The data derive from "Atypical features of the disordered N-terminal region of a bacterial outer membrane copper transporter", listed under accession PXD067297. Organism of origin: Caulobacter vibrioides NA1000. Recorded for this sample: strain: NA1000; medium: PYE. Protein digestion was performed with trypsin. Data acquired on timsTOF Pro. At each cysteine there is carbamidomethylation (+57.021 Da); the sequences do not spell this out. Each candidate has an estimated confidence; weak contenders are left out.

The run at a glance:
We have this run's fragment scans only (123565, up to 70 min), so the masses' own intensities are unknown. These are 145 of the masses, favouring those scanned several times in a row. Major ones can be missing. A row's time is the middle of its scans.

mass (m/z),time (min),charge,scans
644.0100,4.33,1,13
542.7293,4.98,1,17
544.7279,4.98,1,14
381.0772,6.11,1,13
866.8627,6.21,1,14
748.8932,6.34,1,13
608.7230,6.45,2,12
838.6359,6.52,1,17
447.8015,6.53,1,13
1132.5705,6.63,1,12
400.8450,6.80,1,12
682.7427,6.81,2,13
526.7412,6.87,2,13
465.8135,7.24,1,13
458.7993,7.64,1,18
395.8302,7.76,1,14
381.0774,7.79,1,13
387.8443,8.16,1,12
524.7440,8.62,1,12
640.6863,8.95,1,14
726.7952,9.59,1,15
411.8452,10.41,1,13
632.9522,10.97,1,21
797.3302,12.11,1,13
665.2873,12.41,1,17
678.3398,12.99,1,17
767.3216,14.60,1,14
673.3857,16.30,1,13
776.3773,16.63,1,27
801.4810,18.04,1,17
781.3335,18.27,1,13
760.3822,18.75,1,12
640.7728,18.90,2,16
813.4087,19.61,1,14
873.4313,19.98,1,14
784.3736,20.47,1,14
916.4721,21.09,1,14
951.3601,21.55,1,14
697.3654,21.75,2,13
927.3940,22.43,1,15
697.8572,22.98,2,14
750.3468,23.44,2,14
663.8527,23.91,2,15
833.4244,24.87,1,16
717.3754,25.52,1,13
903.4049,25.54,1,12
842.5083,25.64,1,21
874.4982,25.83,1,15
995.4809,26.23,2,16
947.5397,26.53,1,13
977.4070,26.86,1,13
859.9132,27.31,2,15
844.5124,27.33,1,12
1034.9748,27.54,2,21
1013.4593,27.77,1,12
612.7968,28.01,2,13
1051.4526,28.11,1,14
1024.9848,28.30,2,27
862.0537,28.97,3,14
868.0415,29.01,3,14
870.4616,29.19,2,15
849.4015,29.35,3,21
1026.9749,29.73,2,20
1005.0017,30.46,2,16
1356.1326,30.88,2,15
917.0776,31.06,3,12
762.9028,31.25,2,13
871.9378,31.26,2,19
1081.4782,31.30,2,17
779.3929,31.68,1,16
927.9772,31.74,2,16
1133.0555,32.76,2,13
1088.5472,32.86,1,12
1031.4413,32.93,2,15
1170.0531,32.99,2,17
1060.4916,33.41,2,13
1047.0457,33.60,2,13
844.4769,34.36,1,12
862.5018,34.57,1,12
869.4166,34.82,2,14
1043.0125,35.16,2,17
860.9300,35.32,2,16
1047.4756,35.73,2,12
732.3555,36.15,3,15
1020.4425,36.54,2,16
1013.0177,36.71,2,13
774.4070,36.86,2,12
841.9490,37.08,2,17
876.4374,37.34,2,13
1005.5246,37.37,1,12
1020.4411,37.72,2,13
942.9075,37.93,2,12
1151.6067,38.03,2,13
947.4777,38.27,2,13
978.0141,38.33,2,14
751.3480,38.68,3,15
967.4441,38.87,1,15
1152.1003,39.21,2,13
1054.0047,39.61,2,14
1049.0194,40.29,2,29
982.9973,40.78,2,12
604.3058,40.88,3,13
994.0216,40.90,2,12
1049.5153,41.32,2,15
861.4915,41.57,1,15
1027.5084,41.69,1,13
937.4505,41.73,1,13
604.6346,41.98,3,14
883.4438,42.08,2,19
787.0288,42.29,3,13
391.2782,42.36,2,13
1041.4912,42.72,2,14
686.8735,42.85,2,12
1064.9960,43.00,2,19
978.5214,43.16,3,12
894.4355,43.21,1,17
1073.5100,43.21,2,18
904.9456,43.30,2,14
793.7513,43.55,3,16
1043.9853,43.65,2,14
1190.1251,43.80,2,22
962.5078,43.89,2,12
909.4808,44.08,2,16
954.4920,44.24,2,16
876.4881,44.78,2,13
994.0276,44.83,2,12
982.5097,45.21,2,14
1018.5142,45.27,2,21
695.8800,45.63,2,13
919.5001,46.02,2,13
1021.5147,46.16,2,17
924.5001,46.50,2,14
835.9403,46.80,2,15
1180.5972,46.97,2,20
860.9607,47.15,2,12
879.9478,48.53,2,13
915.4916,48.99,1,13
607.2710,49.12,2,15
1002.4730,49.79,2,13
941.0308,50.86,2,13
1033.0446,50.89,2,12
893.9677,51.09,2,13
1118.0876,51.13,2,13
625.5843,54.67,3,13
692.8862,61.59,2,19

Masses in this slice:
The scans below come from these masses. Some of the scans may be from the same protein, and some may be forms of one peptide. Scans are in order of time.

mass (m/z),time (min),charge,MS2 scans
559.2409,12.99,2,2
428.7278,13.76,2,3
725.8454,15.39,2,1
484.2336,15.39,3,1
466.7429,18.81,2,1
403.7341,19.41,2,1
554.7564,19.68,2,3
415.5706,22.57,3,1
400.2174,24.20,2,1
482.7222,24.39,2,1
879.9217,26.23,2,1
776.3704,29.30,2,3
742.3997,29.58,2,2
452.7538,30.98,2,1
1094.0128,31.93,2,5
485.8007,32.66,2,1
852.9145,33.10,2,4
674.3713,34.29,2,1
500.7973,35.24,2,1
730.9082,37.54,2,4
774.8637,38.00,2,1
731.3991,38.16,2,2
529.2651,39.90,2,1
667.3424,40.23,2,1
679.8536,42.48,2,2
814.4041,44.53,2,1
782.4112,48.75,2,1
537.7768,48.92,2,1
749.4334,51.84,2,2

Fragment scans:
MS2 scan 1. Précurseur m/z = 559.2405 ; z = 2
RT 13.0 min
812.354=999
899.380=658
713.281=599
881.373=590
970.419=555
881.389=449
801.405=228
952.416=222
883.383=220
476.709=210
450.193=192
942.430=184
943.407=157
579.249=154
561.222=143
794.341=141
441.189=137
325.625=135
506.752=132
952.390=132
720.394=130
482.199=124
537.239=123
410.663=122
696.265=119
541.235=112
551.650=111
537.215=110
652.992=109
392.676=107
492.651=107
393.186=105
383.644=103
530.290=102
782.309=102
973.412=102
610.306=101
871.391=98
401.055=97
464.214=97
Suggested sequence: SSGAHTGDVSAE, 99%
Assigned peaks:
812.354=999 (b9)
899.380=658 (b10)
713.281=599 (b8)
881.373=590 (b10-H2O)
970.419=555 (b11)
881.389=449 (?)
801.405=228 (?)
952.416=222 (b11-H2O)
883.383=220 (?)
476.709=210 (b11-H2O++)
450.193=192 (b10++)
942.430=184 (a11)
943.407=157 (y10)
579.249=154 (?)
561.222=143 (?)
794.341=141 (b9-H2O)
441.189=137 (b10-H2O++)
325.625=135 (?)
506.752=132 (?)
952.390=132 (?)
720.394=130 (?)
482.199=124 (?)
537.239=123 (?)
410.663=122 (?)
696.265=119 (?)
541.235=112 (b6)
551.650=111 (?)
537.215=110 (?)
652.992=109 (?)
392.676=107 (?)
492.651=107 (?)
393.186=105 (?)
383.644=103 (?)
530.290=102 (?)
782.309=102 (?)
973.412=102 (?)
610.306=101 (?)
871.391=98 (a10)
401.055=97 (?)
464.214=97 (?)

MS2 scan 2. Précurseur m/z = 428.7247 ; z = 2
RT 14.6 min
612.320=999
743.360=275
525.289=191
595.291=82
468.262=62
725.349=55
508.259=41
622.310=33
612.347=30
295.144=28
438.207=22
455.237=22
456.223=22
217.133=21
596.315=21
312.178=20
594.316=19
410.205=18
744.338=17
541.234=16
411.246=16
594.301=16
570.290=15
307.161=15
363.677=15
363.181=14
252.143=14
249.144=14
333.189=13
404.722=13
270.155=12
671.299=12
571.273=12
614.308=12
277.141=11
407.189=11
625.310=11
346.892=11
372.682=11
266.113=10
Suggested sequence: LMSGGVHR, 99%
Assigned peaks:
612.320=999 (y6)
743.360=275 (y7)
525.289=191 (y5)
595.291=82 (y6-NH3)
468.262=62 (y4)
725.349=55 (y7-H2O)
508.259=41 (y5-NH3)
622.310=33 (?)
612.347=30 (?)
295.144=28 (?)
438.207=22 (?)
455.237=22 (?)
456.223=22 (?)
217.133=21 (a2)
596.315=21 (?)
312.178=20 (y2)
594.316=19 (?)
410.205=18 (?)
744.338=17 (?)
541.234=16 (?)
411.246=16 (y3)
594.301=16 (?)
570.290=15 (?)
307.161=15 (?)
363.677=15 (?)
363.181=14 (y7-H2O++)
252.143=14 (?)
249.144=14 (?)
333.189=13 (?)
404.722=13 (?)
270.155=12 (?)
671.299=12 (?)
571.273=12 (?)
614.308=12 (?)
277.141=11 (?)
407.189=11 (?)
625.310=11 (?)
346.892=11 (?)
372.682=11 (?)
266.113=10 (?)

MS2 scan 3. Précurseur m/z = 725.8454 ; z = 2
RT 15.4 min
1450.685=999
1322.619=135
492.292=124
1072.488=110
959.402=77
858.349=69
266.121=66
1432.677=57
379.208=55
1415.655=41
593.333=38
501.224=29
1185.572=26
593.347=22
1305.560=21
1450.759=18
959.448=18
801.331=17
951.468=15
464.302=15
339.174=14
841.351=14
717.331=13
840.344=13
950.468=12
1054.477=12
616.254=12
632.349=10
Suggested sequence: GAHLLTGGQDCHGK, 99%
Assigned peaks:
1450.685=999 (parent)
1322.619=135 (y12)
492.292=124 (b5)
1072.488=110 (y10)
959.402=77 (y9)
858.349=69 (y8)
266.121=66 (b3)
1432.677=57 (?)
379.208=55 (b4)
1415.655=41 (?)
593.333=38 (?)
501.224=29 (y4)
1185.572=26 (y11)
593.347=22 (b6)
1305.560=21 (?)
1450.759=18 (?)
959.448=18 (?)
801.331=17 (y7)
951.468=15 (?)
464.302=15 (a5)
339.174=14 (?)
841.351=14 (y8-H2O M+1)
717.331=13 (parent-NH3++)
840.344=13 (y8-H2O)
950.468=12 (b10)
1054.477=12 (y10-H2O)
616.254=12 (y5)
632.349=10 (b7-H2O)

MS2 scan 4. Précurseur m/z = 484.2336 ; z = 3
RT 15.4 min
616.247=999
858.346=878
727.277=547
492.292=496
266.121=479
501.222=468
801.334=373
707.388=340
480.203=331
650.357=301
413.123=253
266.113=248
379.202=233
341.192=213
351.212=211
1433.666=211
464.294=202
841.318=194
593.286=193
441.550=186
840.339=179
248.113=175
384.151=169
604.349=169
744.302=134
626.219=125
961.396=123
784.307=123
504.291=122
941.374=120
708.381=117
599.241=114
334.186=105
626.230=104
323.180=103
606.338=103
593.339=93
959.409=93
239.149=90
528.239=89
The same neutral mass as scan 3, at another charge and at about the same time. The peaks in common include that scan's b4, b5, b6, y4, y5, y7, y8 and y9.
Suggested sequence: GAHLLTGGQDCHGK, 99%
Assigned peaks:
616.247=999 (y5)
858.346=878 (y8)
727.277=547 (y6-NH3)
492.292=496 (b5)
266.121=479 (b3)
501.222=468 (y4)
801.334=373 (y7)
707.388=340 (b8)
480.203=331 (y9++)
650.357=301 (b7)
413.123=253 (DCH internal)
266.113=248 (?)
379.202=233 (b4)
341.192=213 (y3)
351.212=211 (a4)
1433.666=211 (?)
464.294=202 (a5)
841.318=194 (y8-NH3)
593.286=193 (y11++)
441.550=186 (?)
840.339=179 (y8-H2O)
248.113=175 (b3-H2O)
384.151=169 (?)
604.349=169 (?)
744.302=134 (y6)
626.219=125 (?)
961.396=123 (?)
784.307=123 (y7-NH3)
504.291=122 (?)
941.374=120 (y9-H2O)
708.381=117 (?)
599.241=114 (?)
334.186=105 (?)
626.230=104 (?)
323.180=103 (y3-H2O)
606.338=103 (?)
593.339=93 (b6)
959.409=93 (y9)
239.149=90 (?)
528.239=89 (y10-NH3++)

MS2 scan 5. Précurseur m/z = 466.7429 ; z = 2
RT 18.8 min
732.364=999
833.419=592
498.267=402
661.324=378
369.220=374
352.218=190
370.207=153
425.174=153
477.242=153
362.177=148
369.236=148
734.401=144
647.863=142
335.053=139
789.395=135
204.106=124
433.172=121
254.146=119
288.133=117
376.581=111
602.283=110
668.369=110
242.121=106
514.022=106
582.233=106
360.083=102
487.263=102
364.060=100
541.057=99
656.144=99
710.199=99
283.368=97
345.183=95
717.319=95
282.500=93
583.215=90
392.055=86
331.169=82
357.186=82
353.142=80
Suggested sequence: VTAYQ[Deamidated]PPR, 98%
Assigned peaks:
732.364=999 (y6)
833.419=592 (y7)
498.267=402 (y4)
661.324=378 (b6)
369.220=374 (y3)
352.218=190 (?)
370.207=153 (?)
425.174=153 (?)
477.242=153 (?)
362.177=148 (?)
369.236=148 (?)
734.401=144 (?)
647.863=142 (?)
335.053=139 (?)
789.395=135 (?)
204.106=124 (?)
433.172=121 (?)
254.146=119 (b3-H2O)
288.133=117 (?)
376.581=111 (?)
602.283=110 (?)
668.369=110 (?)
242.121=106 (?)
514.022=106 (?)
582.233=106 (?)
360.083=102 (?)
487.263=102 (?)
364.060=100 (?)
541.057=99 (?)
656.144=99 (?)
710.199=99 (?)
283.368=97 (?)
345.183=95 (?)
717.319=95 (?)
282.500=93 (?)
583.215=90 (?)
392.055=86 (?)
331.169=82 (y5++)
357.186=82 (?)
353.142=80 (?)

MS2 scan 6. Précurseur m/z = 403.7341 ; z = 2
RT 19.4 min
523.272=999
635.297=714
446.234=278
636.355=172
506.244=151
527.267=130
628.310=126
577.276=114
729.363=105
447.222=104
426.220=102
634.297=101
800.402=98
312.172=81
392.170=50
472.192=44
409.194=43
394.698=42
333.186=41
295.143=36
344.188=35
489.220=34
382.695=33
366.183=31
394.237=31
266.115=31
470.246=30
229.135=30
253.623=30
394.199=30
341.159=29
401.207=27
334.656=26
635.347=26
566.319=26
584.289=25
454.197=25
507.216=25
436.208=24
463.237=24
Suggested sequence: GLLPNHR, 95%
Assigned peaks:
523.272=999 (y4)
635.297=714 (?)
446.234=278 (?)
636.355=172 (y5)
506.244=151 (y4-NH3)
527.267=130 (?)
628.310=126 (?)
577.276=114 (?)
729.363=105 (?)
447.222=104 (?)
426.220=102 (y3)
634.297=101 (?)
800.402=98 (?)
312.172=81 (y2)
392.170=50 (?)
472.192=44 (?)
409.194=43 (y3-NH3)
394.698=42 (?)
333.186=41 (?)
295.143=36 (?)
344.188=35 (?)
489.220=34 (?)
382.695=33 (?)
366.183=31 (?)
394.237=31 (?)
266.115=31 (?)
470.246=30 (?)
229.135=30 (?)
253.623=30 (y4-NH3++)
394.199=30 (?)
341.159=29 (?)
401.207=27 (?)
334.656=26 (?)
635.347=26 (?)
566.319=26 (?)
584.289=25 (?)
454.197=25 (?)
507.216=25 (?)
436.208=24 (?)
463.237=24 (?)

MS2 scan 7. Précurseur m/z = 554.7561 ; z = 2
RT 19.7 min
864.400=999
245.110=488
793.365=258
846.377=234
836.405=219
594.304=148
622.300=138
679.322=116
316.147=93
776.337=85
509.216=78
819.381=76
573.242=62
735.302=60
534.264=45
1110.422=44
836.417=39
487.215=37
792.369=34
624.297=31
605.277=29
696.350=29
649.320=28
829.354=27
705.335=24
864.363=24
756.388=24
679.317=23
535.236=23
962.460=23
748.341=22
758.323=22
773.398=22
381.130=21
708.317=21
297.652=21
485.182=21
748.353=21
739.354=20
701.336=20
Suggested sequence: KYGCIGNAPE, 99%
Assigned peaks:
864.400=999 (b8)
245.110=488 (y2)
793.365=258 (b7)
846.377=234 (?)
836.405=219 (a8)
594.304=148 (a5)
622.300=138 (b5)
679.322=116 (b6)
316.147=93 (y3)
776.337=85 (b7-NH3)
509.216=78 (b4)
819.381=76 (?)
573.242=62 (?)
735.302=60 (?)
534.264=45 (?)
1110.422=44 (?)
836.417=39 (?)
487.215=37 (y5)
792.369=34 (?)
624.297=31 (?)
605.277=29 (b5-NH3)
696.350=29 (?)
649.320=28 (?)
829.354=27 (?)
705.335=24 (?)
864.363=24 (?)
756.388=24 (?)
679.317=23 (?)
535.236=23 (?)
962.460=23 (?)
748.341=22 (?)
758.323=22 (?)
773.398=22 (?)
381.130=21 (?)
708.317=21 (?)
297.652=21 (?)
485.182=21 (?)
748.353=21 (?)
739.354=20 (?)
701.336=20 (?)

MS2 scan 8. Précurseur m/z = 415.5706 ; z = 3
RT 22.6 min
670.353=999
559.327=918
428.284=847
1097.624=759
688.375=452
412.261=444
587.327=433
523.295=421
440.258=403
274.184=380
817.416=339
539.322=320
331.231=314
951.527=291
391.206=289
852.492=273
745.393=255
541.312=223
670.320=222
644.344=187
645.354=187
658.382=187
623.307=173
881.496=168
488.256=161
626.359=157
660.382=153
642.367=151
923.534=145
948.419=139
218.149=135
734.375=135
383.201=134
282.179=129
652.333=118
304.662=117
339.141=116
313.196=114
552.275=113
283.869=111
Suggested sequence: FSRPVTEPLAK, 99%
Assigned peaks:
670.353=999 (?)
559.327=918 (?)
428.284=847 (y4)
1097.624=759 (y10)
688.375=452 (b6)
412.261=444 (?)
587.327=433 (b5)
523.295=421 (?)
440.258=403 (SRPV internal)
274.184=380 (?)
817.416=339 (b7)
539.322=320 (y5-H2O)
331.231=314 (y3)
951.527=291 (?)
391.206=289 (b3)
852.492=273 (?)
745.393=255 (?)
541.312=223 (?)
670.320=222 (?)
644.344=187 (?)
645.354=187 (?)
658.382=187 (?)
623.307=173 (?)
881.496=168 (?)
488.256=161 (b4)
626.359=157 (?)
660.382=153 (a6)
642.367=151 (?)
923.534=145 (?)
948.419=139 (?)
218.149=135 (y2)
734.375=135 (?)
383.201=134 (?)
282.179=129 (PLA internal)
652.333=118 (?)
304.662=117 (?)
339.141=116 (?)
313.196=114 (?)
552.275=113 (?)
283.869=111 (?)

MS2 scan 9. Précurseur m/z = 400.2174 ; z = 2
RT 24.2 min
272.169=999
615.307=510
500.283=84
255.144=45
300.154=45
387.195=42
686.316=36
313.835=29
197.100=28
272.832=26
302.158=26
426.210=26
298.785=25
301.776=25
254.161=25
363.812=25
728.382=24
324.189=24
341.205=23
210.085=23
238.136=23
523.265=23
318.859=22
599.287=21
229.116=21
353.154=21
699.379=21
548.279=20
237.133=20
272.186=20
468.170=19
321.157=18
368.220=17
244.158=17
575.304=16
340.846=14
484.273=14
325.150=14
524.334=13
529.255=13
Suggested sequence: ALDDPIR, 45%; ALDDIPR, 35%
Assigned peaks (best match):
272.169=999 (?)
615.307=510 (y5)
500.283=84 (y4)
255.144=45 (?)
300.154=45 (b3)
387.195=42 (?)
686.316=36 (?)
313.835=29 (?)
197.100=28 (?)
272.832=26 (?)
302.158=26 (?)
426.210=26 (?)
298.785=25 (?)
301.776=25 (?)
254.161=25 (?)
363.812=25 (?)
728.382=24 (y6)
324.189=24 (?)
341.205=23 (?)
210.085=23 (?)
238.136=23 (?)
523.265=23 (?)
318.859=22 (?)
599.287=21 (?)
229.116=21 (?)
353.154=21 (?)
699.379=21 (?)
548.279=20 (?)
237.133=20 (?)
272.186=20 (?)
468.170=19 (?)
321.157=18 (?)
368.220=17 (?)
244.158=17 (?)
575.304=16 (?)
340.846=14 (?)
484.273=14 (?)
325.150=14 (?)
524.334=13 (?)
529.255=13 (?)

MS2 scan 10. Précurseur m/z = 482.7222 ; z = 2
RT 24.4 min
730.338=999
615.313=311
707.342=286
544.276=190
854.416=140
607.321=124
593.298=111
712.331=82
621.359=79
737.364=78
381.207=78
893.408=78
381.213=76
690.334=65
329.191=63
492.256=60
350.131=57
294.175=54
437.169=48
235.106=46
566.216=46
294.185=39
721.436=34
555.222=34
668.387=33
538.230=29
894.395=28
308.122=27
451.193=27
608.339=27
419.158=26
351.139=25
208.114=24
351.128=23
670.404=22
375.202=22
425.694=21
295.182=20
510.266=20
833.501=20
Suggested sequence: AYDAYSFK, 99%
Assigned peaks:
730.338=999 (y6)
615.313=311 (y5)
707.342=286 (?)
544.276=190 (y4)
854.416=140 (?)
607.321=124 (?)
593.298=111 (?)
712.331=82 (y6-H2O)
621.359=79 (?)
737.364=78 (?)
381.207=78 (?)
893.408=78 (y7)
381.213=76 (y3)
690.334=65 (?)
329.191=63 (?)
492.256=60 (?)
350.131=57 (b3)
294.175=54 (?)
437.169=48 (DAYS internal)
235.106=46 (b2)
566.216=46 (b5-H2O)
294.185=39 (y2)
721.436=34 (?)
555.222=34 (?)
668.387=33 (?)
538.230=29 (?)
894.395=28 (?)
308.122=27 (?)
451.193=27 (?)
608.339=27 (?)
419.158=26 (?)
351.139=25 (?)
208.114=24 (?)
351.128=23 (?)
670.404=22 (?)
375.202=22 (?)
425.694=21 (?)
295.182=20 (?)
510.266=20 (?)
833.501=20 (?)

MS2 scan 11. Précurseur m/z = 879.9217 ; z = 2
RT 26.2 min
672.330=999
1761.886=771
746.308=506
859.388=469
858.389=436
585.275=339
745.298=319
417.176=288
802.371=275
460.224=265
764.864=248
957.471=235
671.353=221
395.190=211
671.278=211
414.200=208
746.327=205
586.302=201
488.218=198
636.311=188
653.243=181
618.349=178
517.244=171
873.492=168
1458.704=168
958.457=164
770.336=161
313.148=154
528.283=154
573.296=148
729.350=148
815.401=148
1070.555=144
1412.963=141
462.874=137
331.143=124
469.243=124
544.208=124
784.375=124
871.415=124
Suggested sequence: MVADAGGSLVICGHSER, 99%
Assigned peaks:
672.330=999 (?)
1761.886=771 (?)
746.308=506 (?)
859.388=469 (y7 M+1)
858.389=436 (y7)
585.275=339 (y5)
745.298=319 (y6)
417.176=288 (b4)
802.371=275 (b9)
460.224=265 (a5)
764.864=248 (y15++)
957.471=235 (y8)
671.353=221 (?)
395.190=211 (?)
671.278=211 (b8-H2O)
414.200=208 (?)
746.327=205 (?)
586.302=201 (?)
488.218=198 (b5)
636.311=188 (y12++)
653.243=181 (?)
618.349=178 (?)
517.244=171 (?)
873.492=168 (?)
1458.704=168 (?)
958.457=164 (?)
770.336=161 (?)
313.148=154 (?)
528.283=154 (?)
573.296=148 (?)
729.350=148 (y14++)
815.401=148 (?)
1070.555=144 (y9)
1412.963=141 (?)
462.874=137 (?)
331.143=124 (ICG internal)
469.243=124 (?)
544.208=124 (?)
784.375=124 (b9-H2O)
871.415=124 (parent-NH3++)

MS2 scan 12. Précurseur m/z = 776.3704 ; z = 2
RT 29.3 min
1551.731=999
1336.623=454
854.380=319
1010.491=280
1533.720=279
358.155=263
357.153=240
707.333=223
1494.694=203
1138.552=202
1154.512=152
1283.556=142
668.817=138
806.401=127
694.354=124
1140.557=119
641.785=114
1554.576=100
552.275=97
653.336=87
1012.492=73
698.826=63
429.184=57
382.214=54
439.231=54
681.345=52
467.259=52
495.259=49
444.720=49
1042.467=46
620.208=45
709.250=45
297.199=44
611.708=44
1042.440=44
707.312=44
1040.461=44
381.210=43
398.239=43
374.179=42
Suggested sequence: VGIQNWCAANGYAK, 99%
Assigned peaks:
1551.731=999 (parent)
1336.623=454 (?)
854.380=319 (y8)
1010.491=280 (?)
1533.720=279 (?)
358.155=263 (?)
357.153=240 (?)
707.333=223 (?)
1494.694=203 (?)
1138.552=202 (?)
1154.512=152 (y10)
1283.556=142 (?)
668.817=138 (?)
806.401=127 (?)
694.354=124 (y7)
1140.557=119 (?)
641.785=114 (y11++)
1554.576=100 (?)
552.275=97 (y5)
653.336=87 (?)
1012.492=73 (?)
698.826=63 (?)
429.184=57 (?)
382.214=54 (?)
439.231=54 (?)
681.345=52 (b6-NH3)
467.259=52 (?)
495.259=49 (b5-NH3)
444.720=49 (?)
1042.467=46 (?)
620.208=45 (?)
709.250=45 (?)
297.199=44 (?)
611.708=44 (?)
1042.440=44 (?)
707.312=44 (?)
1040.461=44 (y9)
381.210=43 (y3)
398.239=43 (b4)
374.179=42 (?)

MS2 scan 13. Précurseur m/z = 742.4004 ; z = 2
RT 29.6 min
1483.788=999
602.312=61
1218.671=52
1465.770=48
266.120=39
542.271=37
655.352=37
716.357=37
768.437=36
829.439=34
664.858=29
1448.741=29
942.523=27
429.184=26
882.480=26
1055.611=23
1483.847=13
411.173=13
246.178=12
Suggested sequence: HQYLIINPGSDVK, 99%
Assigned peaks:
1483.788=999 (parent)
602.312=61 (y6)
1218.671=52 (y11)
1465.770=48 (?)
266.120=39 (b2)
542.271=37 (b4)
655.352=37 (b5)
716.357=37 (y7)
768.437=36 (b6)
829.439=34 (y8)
664.858=29 (y12-H2O++)
1448.741=29 (?)
942.523=27 (y9)
429.184=26 (b3)
882.480=26 (b7)
1055.611=23 (y10)
1483.847=13 (?)
411.173=13 (b3-H2O)
246.178=12 (y2)

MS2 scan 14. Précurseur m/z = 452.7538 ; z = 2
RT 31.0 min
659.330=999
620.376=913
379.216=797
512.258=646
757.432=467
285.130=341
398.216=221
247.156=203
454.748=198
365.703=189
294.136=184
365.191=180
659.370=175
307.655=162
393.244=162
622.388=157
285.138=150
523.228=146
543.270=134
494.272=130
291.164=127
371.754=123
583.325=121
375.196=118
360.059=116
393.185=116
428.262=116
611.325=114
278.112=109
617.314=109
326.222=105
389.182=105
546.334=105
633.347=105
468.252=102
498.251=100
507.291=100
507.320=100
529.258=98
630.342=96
Suggested sequence: FHLNFVK, 95%
Assigned peaks:
659.330=999 (b5)
620.376=913 (y5)
379.216=797 (y6++)
512.258=646 (b4)
757.432=467 (y6)
285.130=341 (?)
398.216=221 (b3)
247.156=203 (?)
454.748=198 (?)
365.703=189 (?)
294.136=184 (?)
365.191=180 (HLN internal)
659.370=175 (?)
307.655=162 (?)
393.244=162 (y3)
622.388=157 (?)
285.138=150 (b2)
523.228=146 (?)
543.270=134 (?)
494.272=130 (?)
291.164=127 (?)
371.754=123 (?)
583.325=121 (?)
375.196=118 (?)
360.059=116 (?)
393.185=116 (?)
428.262=116 (?)
611.325=114 (?)
278.112=109 (?)
617.314=109 (?)
326.222=105 (?)
389.182=105 (?)
546.334=105 (?)
633.347=105 (?)
468.252=102 (?)
498.251=100 (?)
507.291=100 (y4)
507.320=100 (?)
529.258=98 (?)
630.342=96 (?)

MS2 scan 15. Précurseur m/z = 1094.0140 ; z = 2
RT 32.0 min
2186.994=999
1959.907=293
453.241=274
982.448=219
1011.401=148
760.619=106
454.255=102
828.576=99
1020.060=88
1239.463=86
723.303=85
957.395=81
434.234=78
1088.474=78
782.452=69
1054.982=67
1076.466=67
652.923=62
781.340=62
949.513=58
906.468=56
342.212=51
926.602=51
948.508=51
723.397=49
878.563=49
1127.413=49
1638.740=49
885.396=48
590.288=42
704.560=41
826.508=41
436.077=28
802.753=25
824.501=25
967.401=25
Suggested sequence: LNPQPGEVIIDCAGGTGDM[Oxidation]AR, 90%
Assigned peaks:
2186.994=999 (parent)
1959.907=293 (?)
453.241=274 (b4)
982.448=219 (?)
1011.401=148 (y10)
760.619=106 (?)
454.255=102 (?)
828.576=99 (?)
1020.060=88 (?)
1239.463=86 (?)
723.303=85 (y7)
957.395=81 (?)
434.234=78 (?)
1088.474=78 (?)
782.452=69 (?)
1054.982=67 (?)
1076.466=67 (?)
652.923=62 (?)
781.340=62 (?)
949.513=58 (b9 M+1)
906.468=56 (?)
342.212=51 (?)
926.602=51 (?)
948.508=51 (b9)
723.397=49 (?)
878.563=49 (?)
1127.413=49 (?)
1638.740=49 (?)
885.396=48 (?)
590.288=42 (b6-NH3)
704.560=41 (?)
826.508=41 (?)
436.077=28 (?)
802.753=25 (?)
824.501=25 (?)
967.401=25 (?)

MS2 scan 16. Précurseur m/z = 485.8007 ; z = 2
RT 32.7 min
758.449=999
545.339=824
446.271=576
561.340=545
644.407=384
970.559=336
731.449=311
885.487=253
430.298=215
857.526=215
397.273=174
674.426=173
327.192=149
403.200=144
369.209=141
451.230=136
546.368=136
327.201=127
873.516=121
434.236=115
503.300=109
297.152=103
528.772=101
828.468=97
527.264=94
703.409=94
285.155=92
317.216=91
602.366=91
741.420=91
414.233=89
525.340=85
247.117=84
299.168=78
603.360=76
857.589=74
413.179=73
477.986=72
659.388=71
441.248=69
Suggested sequence: LVNVVTLGR, 99%
Assigned peaks:
758.449=999 (y7)
545.339=824 (y5)
446.271=576 (y4)
561.340=545 (?)
644.407=384 (y6)
970.559=336 (?)
731.449=311 (?)
885.487=253 (?)
430.298=215 (?)
857.526=215 (y8)
397.273=174 (?)
674.426=173 (?)
327.192=149 (?)
403.200=144 (?)
369.209=141 (?)
451.230=136 (?)
546.368=136 (?)
327.201=127 (b3)
873.516=121 (?)
434.236=115 (?)
503.300=109 (?)
297.152=103 (?)
528.772=101 (?)
828.468=97 (?)
527.264=94 (?)
703.409=94 (?)
285.155=92 (?)
317.216=91 (?)
602.366=91 (?)
741.420=91 (y7-NH3)
414.233=89 (NVVT internal)
525.340=85 (b5)
247.117=84 (?)
299.168=78 (?)
603.360=76 (?)
857.589=74 (?)
413.179=73 (?)
477.986=72 (?)
659.388=71 (?)
441.248=69 (?)

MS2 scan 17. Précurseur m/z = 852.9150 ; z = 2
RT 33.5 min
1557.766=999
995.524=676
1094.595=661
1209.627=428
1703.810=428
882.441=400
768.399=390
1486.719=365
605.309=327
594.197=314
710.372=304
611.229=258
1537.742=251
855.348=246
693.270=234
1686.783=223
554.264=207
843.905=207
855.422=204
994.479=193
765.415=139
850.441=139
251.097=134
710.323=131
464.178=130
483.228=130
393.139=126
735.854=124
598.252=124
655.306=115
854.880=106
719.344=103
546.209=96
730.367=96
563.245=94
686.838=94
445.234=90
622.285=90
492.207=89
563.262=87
Suggested sequence: RGGPDATINIVDYNAE, 99%
Assigned peaks:
1557.766=999 (b15)
995.524=676 (b10)
1094.595=661 (b11)
1209.627=428 (b12)
1703.810=428 (?)
882.441=400 (b9)
768.399=390 (b8)
1486.719=365 (b14)
605.309=327 (b12++)
594.197=314 (y5-NH3)
710.372=304 (?)
611.229=258 (y5)
1537.742=251 (?)
855.348=246 (?)
693.270=234 (y6-NH3)
1686.783=223 (?)
554.264=207 (b6)
843.905=207 (parent-H2O++)
855.422=204 (?)
994.479=193 (?)
765.415=139 (?)
850.441=139 (?)
251.097=134 (?)
710.323=131 (?)
464.178=130 (DYNA internal)
483.228=130 (b5)
393.139=126 (DYN internal)
735.854=124 (?)
598.252=124 (?)
655.306=115 (b7)
854.880=106 (?)
719.344=103 (?)
546.209=96 (?)
730.367=96 (?)
563.245=94 (?)
686.838=94 (b13++)
445.234=90 (?)
622.285=90 (?)
492.207=89 (VDYN internal)
563.262=87 (?)

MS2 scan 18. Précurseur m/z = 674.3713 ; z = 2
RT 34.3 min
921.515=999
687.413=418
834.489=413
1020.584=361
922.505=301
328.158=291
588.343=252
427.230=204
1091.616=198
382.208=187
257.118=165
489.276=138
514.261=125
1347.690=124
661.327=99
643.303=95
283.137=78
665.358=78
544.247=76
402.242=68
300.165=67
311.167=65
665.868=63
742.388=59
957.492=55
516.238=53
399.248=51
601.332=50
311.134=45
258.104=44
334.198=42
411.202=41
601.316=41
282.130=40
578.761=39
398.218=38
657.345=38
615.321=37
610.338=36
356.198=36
Suggested sequence: AGQAVSFVVSQVR, 99%
Assigned peaks:
921.515=999 (y8)
687.413=418 (y6)
834.489=413 (y7)
1020.584=361 (y9)
922.505=301 (?)
328.158=291 (b4)
588.343=252 (y5)
427.230=204 (b5)
1091.616=198 (y10)
382.208=187 (?)
257.118=165 (?)
489.276=138 (y4)
514.261=125 (b6)
1347.690=124 (?)
661.327=99 (b7)
643.303=95 (?)
283.137=78 (?)
665.358=78 (parent-H2O++)
544.247=76 (?)
402.242=68 (y3)
300.165=67 (a4)
311.167=65 (?)
665.868=63 (parent-NH3++)
742.388=59 (b8-H2O)
957.492=55 (?)
516.238=53 (?)
399.248=51 (?)
601.332=50 (y11-H2O++)
311.134=45 (b4-NH3)
258.104=44 (?)
334.198=42 (?)
411.202=41 (?)
601.316=41 (?)
282.130=40 (?)
578.761=39 (?)
398.218=38 (?)
657.345=38 (?)
615.321=37 (?)
610.338=36 (y11++)
356.198=36 (?)

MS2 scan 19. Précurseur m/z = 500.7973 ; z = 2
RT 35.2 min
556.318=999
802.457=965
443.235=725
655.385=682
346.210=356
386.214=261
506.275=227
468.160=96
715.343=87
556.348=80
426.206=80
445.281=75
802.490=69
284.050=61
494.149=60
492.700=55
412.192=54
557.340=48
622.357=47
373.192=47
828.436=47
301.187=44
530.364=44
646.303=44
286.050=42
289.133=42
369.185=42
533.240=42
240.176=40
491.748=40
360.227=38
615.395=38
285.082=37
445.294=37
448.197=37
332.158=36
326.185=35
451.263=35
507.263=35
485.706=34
Suggested sequence: VVFVIGPGGR, 99%
Assigned peaks:
556.318=999 (y6)
802.457=965 (y8)
443.235=725 (y5)
655.385=682 (y7)
346.210=356 (b3)
386.214=261 (y4)
506.275=227 (?)
468.160=96 (?)
715.343=87 (?)
556.348=80 (?)
426.206=80 (y5-NH3)
445.281=75 (b4)
802.490=69 (?)
284.050=61 (?)
494.149=60 (?)
492.700=55 (?)
412.192=54 (?)
557.340=48 (?)
622.357=47 (?)
373.192=47 (?)
828.436=47 (?)
301.187=44 (?)
530.364=44 (?)
646.303=44 (?)
286.050=42 (?)
289.133=42 (?)
369.185=42 (y4-NH3)
533.240=42 (?)
240.176=40 (?)
491.748=40 (?)
360.227=38 (FVI internal)
615.395=38 (?)
285.082=37 (?)
445.294=37 (?)
448.197=37 (?)
332.158=36 (?)
326.185=35 (?)
451.263=35 (y9++)
507.263=35 (?)
485.706=34 (?)

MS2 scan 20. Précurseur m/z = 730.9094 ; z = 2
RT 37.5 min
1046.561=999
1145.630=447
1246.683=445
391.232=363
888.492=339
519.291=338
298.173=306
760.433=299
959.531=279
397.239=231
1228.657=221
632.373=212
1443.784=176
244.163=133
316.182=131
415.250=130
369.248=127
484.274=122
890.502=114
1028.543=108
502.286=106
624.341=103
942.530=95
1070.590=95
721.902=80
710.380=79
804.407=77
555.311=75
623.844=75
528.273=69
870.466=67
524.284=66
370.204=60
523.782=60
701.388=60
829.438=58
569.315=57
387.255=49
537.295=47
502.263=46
Suggested sequence: TITVSAQQLQFPK, 99%
Assigned peaks:
1046.561=999 (y9)
1145.630=447 (y10)
1246.683=445 (y11)
391.232=363 (y3)
888.492=339 (y7)
519.291=338 (y4)
298.173=306 (b3-H2O)
760.433=299 (y6)
959.531=279 (y8)
397.239=231 (b4-H2O)
1228.657=221 (y11-H2O)
632.373=212 (y5)
1443.784=176 (?)
244.163=133 (y2)
316.182=131 (b3)
415.250=130 (b4)
369.248=127 (?)
484.274=122 (b5-H2O)
890.502=114 (?)
1028.543=108 (y9-H2O)
502.286=106 (b5)
624.341=103 (y11++ M+1)
942.530=95 (b9)
1070.590=95 (b10)
721.902=80 (parent-H2O++)
710.380=79 (?)
804.407=77 (?)
555.311=75 (b6-H2O)
623.844=75 (y11++)
528.273=69 (?)
870.466=67 (?)
524.284=66 (y9++ M+1)
370.204=60 (?)
523.782=60 (y9++)
701.388=60 (b7)
829.438=58 (b8)
569.315=57 (?)
387.255=49 (?)
537.295=47 (?)
502.263=46 (y4-NH3)

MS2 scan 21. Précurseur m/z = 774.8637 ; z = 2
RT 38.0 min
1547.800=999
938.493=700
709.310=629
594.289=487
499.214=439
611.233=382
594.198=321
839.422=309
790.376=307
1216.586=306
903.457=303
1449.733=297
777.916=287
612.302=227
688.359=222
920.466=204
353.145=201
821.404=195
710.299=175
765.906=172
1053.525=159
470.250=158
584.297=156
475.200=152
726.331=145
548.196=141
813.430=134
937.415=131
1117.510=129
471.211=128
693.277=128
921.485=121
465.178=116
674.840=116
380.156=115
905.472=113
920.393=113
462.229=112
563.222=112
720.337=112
Against scan 17, the neutral mass is about 156.10 Da lighter. Shared peaks include scan 17's y5. Moved by the same mass: that scan's b7 to 499.214 (b6 here), b8 to 612.302 (b7 here), b9 to 726.331 (b8 here), b10 to 839.422 (b9 here), b11 to 938.493 (b10 here).
Suggested sequence: GGPDATINIVDYNAE, 99%
Assigned peaks:
1547.800=999 (?)
938.493=700 (b10)
709.310=629 (b8-NH3)
594.289=487 (b7-H2O)
499.214=439 (b6)
611.233=382 (y5)
594.198=321 (y5-NH3)
839.422=309 (b9)
790.376=307 (?)
1216.586=306 (b12)
903.457=303 (?)
1449.733=297 (?)
777.916=287 (?)
612.302=227 (b7)
688.359=222 (?)
920.466=204 (b10-H2O)
353.145=201 (?)
821.404=195 (b9-H2O)
710.299=175 (y6)
765.906=172 (?)
1053.525=159 (b11)
470.250=158 (?)
584.297=156 (?)
475.200=152 (?)
726.331=145 (b8)
548.196=141 (?)
813.430=134 (?)
937.415=131 (y8)
1117.510=129 (?)
471.211=128 (?)
693.277=128 (y6-NH3)
921.485=121 (b10-NH3)
465.178=116 (?)
674.840=116 (?)
380.156=115 (b5-H2O)
905.472=113 (?)
920.393=113 (y8-NH3)
462.229=112 (?)
563.222=112 (?)
720.337=112 (?)

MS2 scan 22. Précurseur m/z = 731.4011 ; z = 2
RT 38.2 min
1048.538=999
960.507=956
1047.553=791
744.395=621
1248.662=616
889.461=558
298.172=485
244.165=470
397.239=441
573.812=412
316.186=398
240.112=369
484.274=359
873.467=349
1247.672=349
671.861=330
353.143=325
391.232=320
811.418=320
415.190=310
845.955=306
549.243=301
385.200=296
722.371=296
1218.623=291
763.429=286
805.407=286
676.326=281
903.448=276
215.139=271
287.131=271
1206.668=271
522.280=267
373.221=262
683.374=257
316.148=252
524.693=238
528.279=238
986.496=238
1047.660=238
Compared with scan 20, this peptide measures about 0.98 Da heavier. The peaks in common include that scan's b3, y2 and y3. Shifted by that mass: that scan's y7 to 889.461, y8 to 960.507, y9 to 1047.553, y11 to 1247.672.
Suggested sequence: TITVSAQQLQ[Deamidated]FPK, 75%; TITVSAQQ[Deamidated]LQFPK, 15%; TITVSAQ[Deamidated]QLQFPK, 5%
Assigned peaks (best match):
1048.538=999 (?)
960.507=956 (y8)
1047.553=791 (y9)
744.395=621 (y6-NH3)
1248.662=616 (?)
889.461=558 (y7)
298.172=485 (b3-H2O)
244.165=470 (y2)
397.239=441 (b4-H2O)
573.812=412 (y10++)
316.186=398 (b3)
240.112=369 (?)
484.274=359 (b5-H2O)
873.467=349 (?)
1247.672=349 (y11)
671.861=330 (y12-H2O++)
353.143=325 (?)
391.232=320 (y3)
811.418=320 (b8-H2O)
415.190=310 (SAQQ internal)
845.955=306 (?)
549.243=301 (?)
385.200=296 (?)
722.371=296 (?)
1218.623=291 (b11)
763.429=286 (?)
805.407=286 (?)
676.326=281 (?)
903.448=276 (?)
215.139=271 (b2)
287.131=271 (?)
1206.668=271 (?)
522.280=267 (?)
373.221=262 (y3-H2O)
683.374=257 (b7-H2O)
316.148=252 (?)
524.693=238 (?)
528.279=238 (?)
986.496=238 (?)
1047.660=238 (?)

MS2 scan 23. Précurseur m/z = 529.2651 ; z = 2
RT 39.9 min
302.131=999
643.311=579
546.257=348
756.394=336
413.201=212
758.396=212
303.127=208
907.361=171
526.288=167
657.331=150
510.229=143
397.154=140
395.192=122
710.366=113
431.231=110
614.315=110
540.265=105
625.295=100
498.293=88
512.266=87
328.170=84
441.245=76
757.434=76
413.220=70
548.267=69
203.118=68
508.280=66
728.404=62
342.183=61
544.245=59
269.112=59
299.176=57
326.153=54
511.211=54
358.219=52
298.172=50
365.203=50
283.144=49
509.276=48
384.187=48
Suggested sequence: MVLSDPLPGE, 60%
Assigned peaks:
302.131=999 (y3)
643.311=579 (b6)
546.257=348 (b5)
756.394=336 (b7)
413.201=212 (LSDP internal)
758.396=212 (?)
303.127=208 (?)
907.361=171 (?)
526.288=167 (?)
657.331=150 (?)
510.229=143 (?)
397.154=140 (?)
395.192=122 (?)
710.366=113 (?)
431.231=110 (b4)
614.315=110 (?)
540.265=105 (?)
625.295=100 (b6-H2O)
498.293=88 (?)
512.266=87 (y5)
328.170=84 (?)
441.245=76 (?)
757.434=76 (?)
413.220=70 (b4-H2O)
548.267=69 (?)
203.118=68 (a2)
508.280=66 (?)
728.404=62 (?)
342.183=61 (?)
544.245=59 (?)
269.112=59 (?)
299.176=57 (?)
326.153=54 (?)
511.211=54 (?)
358.219=52 (?)
298.172=50 (?)
365.203=50 (?)
283.144=49 (?)
509.276=48 (?)
384.187=48 (?)

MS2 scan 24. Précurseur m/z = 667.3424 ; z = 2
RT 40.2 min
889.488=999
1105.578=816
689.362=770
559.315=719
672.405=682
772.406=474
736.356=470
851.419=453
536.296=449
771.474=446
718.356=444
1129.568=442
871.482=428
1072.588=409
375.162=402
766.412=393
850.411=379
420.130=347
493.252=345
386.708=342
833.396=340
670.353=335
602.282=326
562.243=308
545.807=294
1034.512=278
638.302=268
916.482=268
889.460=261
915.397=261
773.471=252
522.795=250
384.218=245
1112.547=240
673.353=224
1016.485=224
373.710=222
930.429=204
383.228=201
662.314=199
Suggested sequence: no reliable match

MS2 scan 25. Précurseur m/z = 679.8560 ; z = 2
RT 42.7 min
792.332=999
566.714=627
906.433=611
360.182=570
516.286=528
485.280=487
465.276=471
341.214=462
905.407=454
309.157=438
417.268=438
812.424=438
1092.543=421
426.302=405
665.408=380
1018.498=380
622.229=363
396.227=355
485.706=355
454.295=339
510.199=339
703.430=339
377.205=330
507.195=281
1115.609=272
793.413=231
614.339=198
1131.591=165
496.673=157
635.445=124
Suggested sequence: LNIIIIGDGDCR, 99%
Assigned peaks:
792.332=999 (y7)
566.714=627 (?)
906.433=611 (?)
360.182=570 (?)
516.286=528 (?)
485.280=487 (?)
465.276=471 (?)
341.214=462 (b3)
905.407=454 (y8)
309.157=438 (?)
417.268=438 (?)
812.424=438 (?)
1092.543=421 (?)
426.302=405 (?)
665.408=380 (?)
1018.498=380 (y9)
622.229=363 (y5)
396.227=355 (?)
485.706=355 (?)
454.295=339 (b4)
510.199=339 (?)
703.430=339 (?)
377.205=330 (?)
507.195=281 (y4)
1115.609=272 (?)
793.413=231 (?)
614.339=198 (?)
1131.591=165 (y10)
496.673=157 (?)
635.445=124 (?)

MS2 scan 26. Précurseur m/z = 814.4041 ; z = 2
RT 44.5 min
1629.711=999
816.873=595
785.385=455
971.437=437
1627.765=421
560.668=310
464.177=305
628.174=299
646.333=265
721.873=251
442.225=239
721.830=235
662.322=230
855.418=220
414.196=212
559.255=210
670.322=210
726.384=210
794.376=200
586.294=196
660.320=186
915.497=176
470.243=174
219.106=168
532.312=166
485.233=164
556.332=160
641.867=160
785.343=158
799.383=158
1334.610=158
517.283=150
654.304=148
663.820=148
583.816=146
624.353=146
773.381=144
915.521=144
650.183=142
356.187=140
Suggested sequence: AEAAAAAGLEPIVCVGE, 80%
Assigned peaks:
1629.711=999 (?)
816.873=595 (?)
785.385=455 (?)
971.437=437 (?)
1627.765=421 (?)
560.668=310 (?)
464.177=305 (y4)
628.174=299 (?)
646.333=265 (?)
721.873=251 (?)
442.225=239 (?)
721.830=235 (?)
662.322=230 (?)
855.418=220 (b10)
414.196=212 (b5)
559.255=210 (?)
670.322=210 (?)
726.384=210 (b9)
794.376=200 (?)
586.294=196 (?)
660.320=186 (?)
915.497=176 (?)
470.243=174 (?)
219.106=168 (?)
532.312=166 (?)
485.233=164 (b6)
556.332=160 (?)
641.867=160 (?)
785.343=158 (?)
799.383=158 (?)
1334.610=158 (?)
517.283=150 (?)
654.304=148 (?)
663.820=148 (?)
583.816=146 (?)
624.353=146 (?)
773.381=144 (y7)
915.521=144 (?)
650.183=142 (?)
356.187=140 (?)

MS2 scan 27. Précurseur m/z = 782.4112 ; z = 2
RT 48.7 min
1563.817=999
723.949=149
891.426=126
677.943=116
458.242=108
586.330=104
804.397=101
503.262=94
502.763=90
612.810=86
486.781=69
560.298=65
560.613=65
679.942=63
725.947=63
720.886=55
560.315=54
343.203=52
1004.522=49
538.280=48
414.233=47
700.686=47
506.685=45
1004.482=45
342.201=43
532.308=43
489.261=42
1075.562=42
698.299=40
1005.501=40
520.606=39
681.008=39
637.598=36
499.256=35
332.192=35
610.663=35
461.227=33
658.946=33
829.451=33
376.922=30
Suggested sequence: DLLFALSSMKPADR, 99%
Assigned peaks:
1563.817=999 (parent)
723.949=149 (?)
891.426=126 (y8)
677.943=116 (?)
458.242=108 (y4)
586.330=104 (y5)
804.397=101 (y7)
503.262=94 (y9++ M+1)
502.763=90 (y9++)
612.810=86 (?)
486.781=69 (?)
560.298=65 (?)
560.613=65 (?)
679.942=63 (?)
725.947=63 (?)
720.886=55 (?)
560.315=54 (b5)
343.203=52 (?)
1004.522=49 (y9)
538.280=48 (y10++)
414.233=47 (?)
700.686=47 (?)
506.685=45 (?)
1004.482=45 (?)
342.201=43 (b3)
532.308=43 (a5)
489.261=42 (b4)
1075.562=42 (y10)
698.299=40 (?)
1005.501=40 (?)
520.606=39 (?)
681.008=39 (?)
637.598=36 (?)
499.256=35 (?)
332.192=35 (?)
610.663=35 (?)
461.227=33 (?)
658.946=33 (?)
829.451=33 (b8-H2O)
376.922=30 (?)

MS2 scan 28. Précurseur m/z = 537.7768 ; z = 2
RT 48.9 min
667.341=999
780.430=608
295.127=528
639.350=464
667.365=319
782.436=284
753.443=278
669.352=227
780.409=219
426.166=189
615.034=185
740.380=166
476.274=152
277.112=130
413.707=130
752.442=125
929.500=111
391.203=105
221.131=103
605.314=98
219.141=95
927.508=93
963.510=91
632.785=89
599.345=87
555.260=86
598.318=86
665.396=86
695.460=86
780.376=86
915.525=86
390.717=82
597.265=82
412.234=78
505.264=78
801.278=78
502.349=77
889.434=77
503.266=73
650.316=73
Suggested sequence: KFDYILFE, 90%
Assigned peaks:
667.341=999 (b5)
780.430=608 (b6)
295.127=528 (y2)
639.350=464 (a5)
667.365=319 (?)
782.436=284 (?)
753.443=278 (?)
669.352=227 (?)
780.409=219 (?)
426.166=189 (FDY internal)
615.034=185 (?)
740.380=166 (?)
476.274=152 (?)
277.112=130 (?)
413.707=130 (?)
752.442=125 (?)
929.500=111 (?)
391.203=105 (b3)
221.131=103 (?)
605.314=98 (?)
219.141=95 (?)
927.508=93 (b7)
963.510=91 (?)
632.785=89 (?)
599.345=87 (?)
555.260=86 (?)
598.318=86 (?)
665.396=86 (?)
695.460=86 (?)
780.376=86 (?)
915.525=86 (?)
390.717=82 (b6++)
597.265=82 (?)
412.234=78 (?)
505.264=78 (DYIL internal)
801.278=78 (?)
502.349=77 (?)
889.434=77 (?)
503.266=73 (?)
650.316=73 (b5-NH3)

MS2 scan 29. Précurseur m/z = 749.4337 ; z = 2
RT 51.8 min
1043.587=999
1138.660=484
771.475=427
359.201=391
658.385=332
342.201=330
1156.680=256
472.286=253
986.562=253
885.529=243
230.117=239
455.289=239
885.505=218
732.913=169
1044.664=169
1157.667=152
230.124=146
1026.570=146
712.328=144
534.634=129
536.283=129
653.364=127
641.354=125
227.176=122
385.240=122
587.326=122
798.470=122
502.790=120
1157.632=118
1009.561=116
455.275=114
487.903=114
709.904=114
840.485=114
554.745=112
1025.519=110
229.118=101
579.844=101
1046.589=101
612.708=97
Suggested sequence: DLLLGTNLSVISPR, 99%
Assigned peaks:
1043.587=999 (y10)
1138.660=484 (y11-H2O)
771.475=427 (y7)
359.201=391 (y3)
658.385=332 (y6)
342.201=330 (b3)
1156.680=256 (y11)
472.286=253 (y4)
986.562=253 (y9)
885.529=243 (?)
230.117=239 (?)
455.289=239 (b4)
885.505=218 (y8)
732.913=169 (?)
1044.664=169 (?)
1157.667=152 (?)
230.124=146 (?)
1026.570=146 (b10)
712.328=144 (?)
534.634=129 (?)
536.283=129 (?)
653.364=127 (?)
641.354=125 (y6-NH3)
227.176=122 (LL internal)
385.240=122 (?)
587.326=122 (?)
798.470=122 (?)
502.790=120 (?)
1157.632=118 (?)
1009.561=116 (b10-NH3)
455.275=114 (?)
487.903=114 (?)
709.904=114 (?)
840.485=114 (b8)
554.745=112 (?)
1025.519=110 (?)
229.118=101 (b2)
579.844=101 (?)
1046.589=101 (?)
612.708=97 (?)

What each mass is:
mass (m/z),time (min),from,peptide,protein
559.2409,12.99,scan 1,SSGAHTGDVSAE,tpiA
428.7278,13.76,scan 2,LMSGGVHR,ubiE
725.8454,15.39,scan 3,GAHLLTGGQDCHGK,tpiA
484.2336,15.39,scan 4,GAHLLTGGQDCHGK,tpiA
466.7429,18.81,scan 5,VTAYQ[Deamidated]PPR,OAR protein (A0A0H3C6X0)
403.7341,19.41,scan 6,GLLPNHR,OAR protein (A0A0H3C6X0)
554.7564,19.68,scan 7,KYGCIGNAPE,OAR protein (A0A0H3C6X0)
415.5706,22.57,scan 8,FSRPVTEPLAK,ubiE
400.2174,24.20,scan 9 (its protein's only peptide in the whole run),ALDDPIR (only a guess),"ftsI, if the peptide is right (rests on one peptide)"
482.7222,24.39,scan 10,AYDAYSFK,ubiE
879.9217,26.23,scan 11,MVADAGGSLVICGHSER,tpiA
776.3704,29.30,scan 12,VGIQNWCAANGYAK,OAR protein (A0A0H3C6X0)
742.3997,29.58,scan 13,HQYLIINPGSDVK,OAR protein (A0A0H3C6X0)
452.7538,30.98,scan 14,FHLNFVK,Glycosyltransferase (A0A0H3C5G9)
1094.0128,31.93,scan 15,LNPQPGEVIIDCAGGTGDM[Oxidation]AR,ubiE
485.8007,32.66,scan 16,LVNVVTLGR,Glycosyltransferase (A0A0H3C5G9)
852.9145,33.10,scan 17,RGGPDATINIVDYNAE,ubiE
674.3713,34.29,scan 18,AGQAVSFVVSQVR,tpiA
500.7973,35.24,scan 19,VVFVIGPGGR,tolA
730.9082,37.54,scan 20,TITVSAQQLQFPK,OAR protein (A0A0H3C6X0)
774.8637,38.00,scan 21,GGPDATINIVDYNAE,ubiE
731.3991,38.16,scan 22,TITVSAQQLQ[Deamidated]FPK (site uncertain),OAR protein (A0A0H3C6X0)
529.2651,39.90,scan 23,MVLSDPLPGE (uncertain),"OAR protein (A0A0H3C6X0), if the peptide is right"
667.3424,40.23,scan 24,unknown,-
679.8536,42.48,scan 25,LNIIIIGDGDCR,Glycosyltransferase (A0A0H3C5G9)
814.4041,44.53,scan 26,AEAAAAAGLEPIVCVGE (uncertain),"tpiA, if the peptide is right"
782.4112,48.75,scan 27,DLLFALSSMKPADR,Glycosyltransferase (A0A0H3C5G9)
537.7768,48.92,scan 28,KFDYILFE,Glycosyltransferase (A0A0H3C5G9)
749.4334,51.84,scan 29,DLLLGTNLSVISPR,OAR protein (A0A0H3C6X0)

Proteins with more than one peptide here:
- Scans 1, 3, 4, 11 and 18: 4 peptides of Triosephosphate isomerase (tpiA, Q9A733). These scans cover residues 62-104 and 142-154 of its 253 residues. Scan 26 may belong here too.
- Scans 2, 8, 10, 15, 17 and 21: 6 peptides of Ubiquinone/menaquinone biosynthesis C-methyltransferase UbiE (ubiE, B8GVY5). These scans cover residues 39-46, 56-76, 89-104 and 172-190 of its 252 residues.
- Scans 5, 6, 7, 12, 13, 20, 22 and 29: 7 peptides of OAR protein (CCNA_00974, A0A0H3C6X0). These scans cover residues 753-766, 782-794, 809-821, 886-892, 907-930 and 1038-1045 of its 1055 residues. Scan 23 may belong here too.
- Scans 14, 16, 25, 27 and 28: 5 peptides of Glycosyltransferase (CCNA_00466, A0A0H3C5G9). These scans cover residues 107-114, 178-184, 227-235, 248-261 and 264-275 of its 414 residues.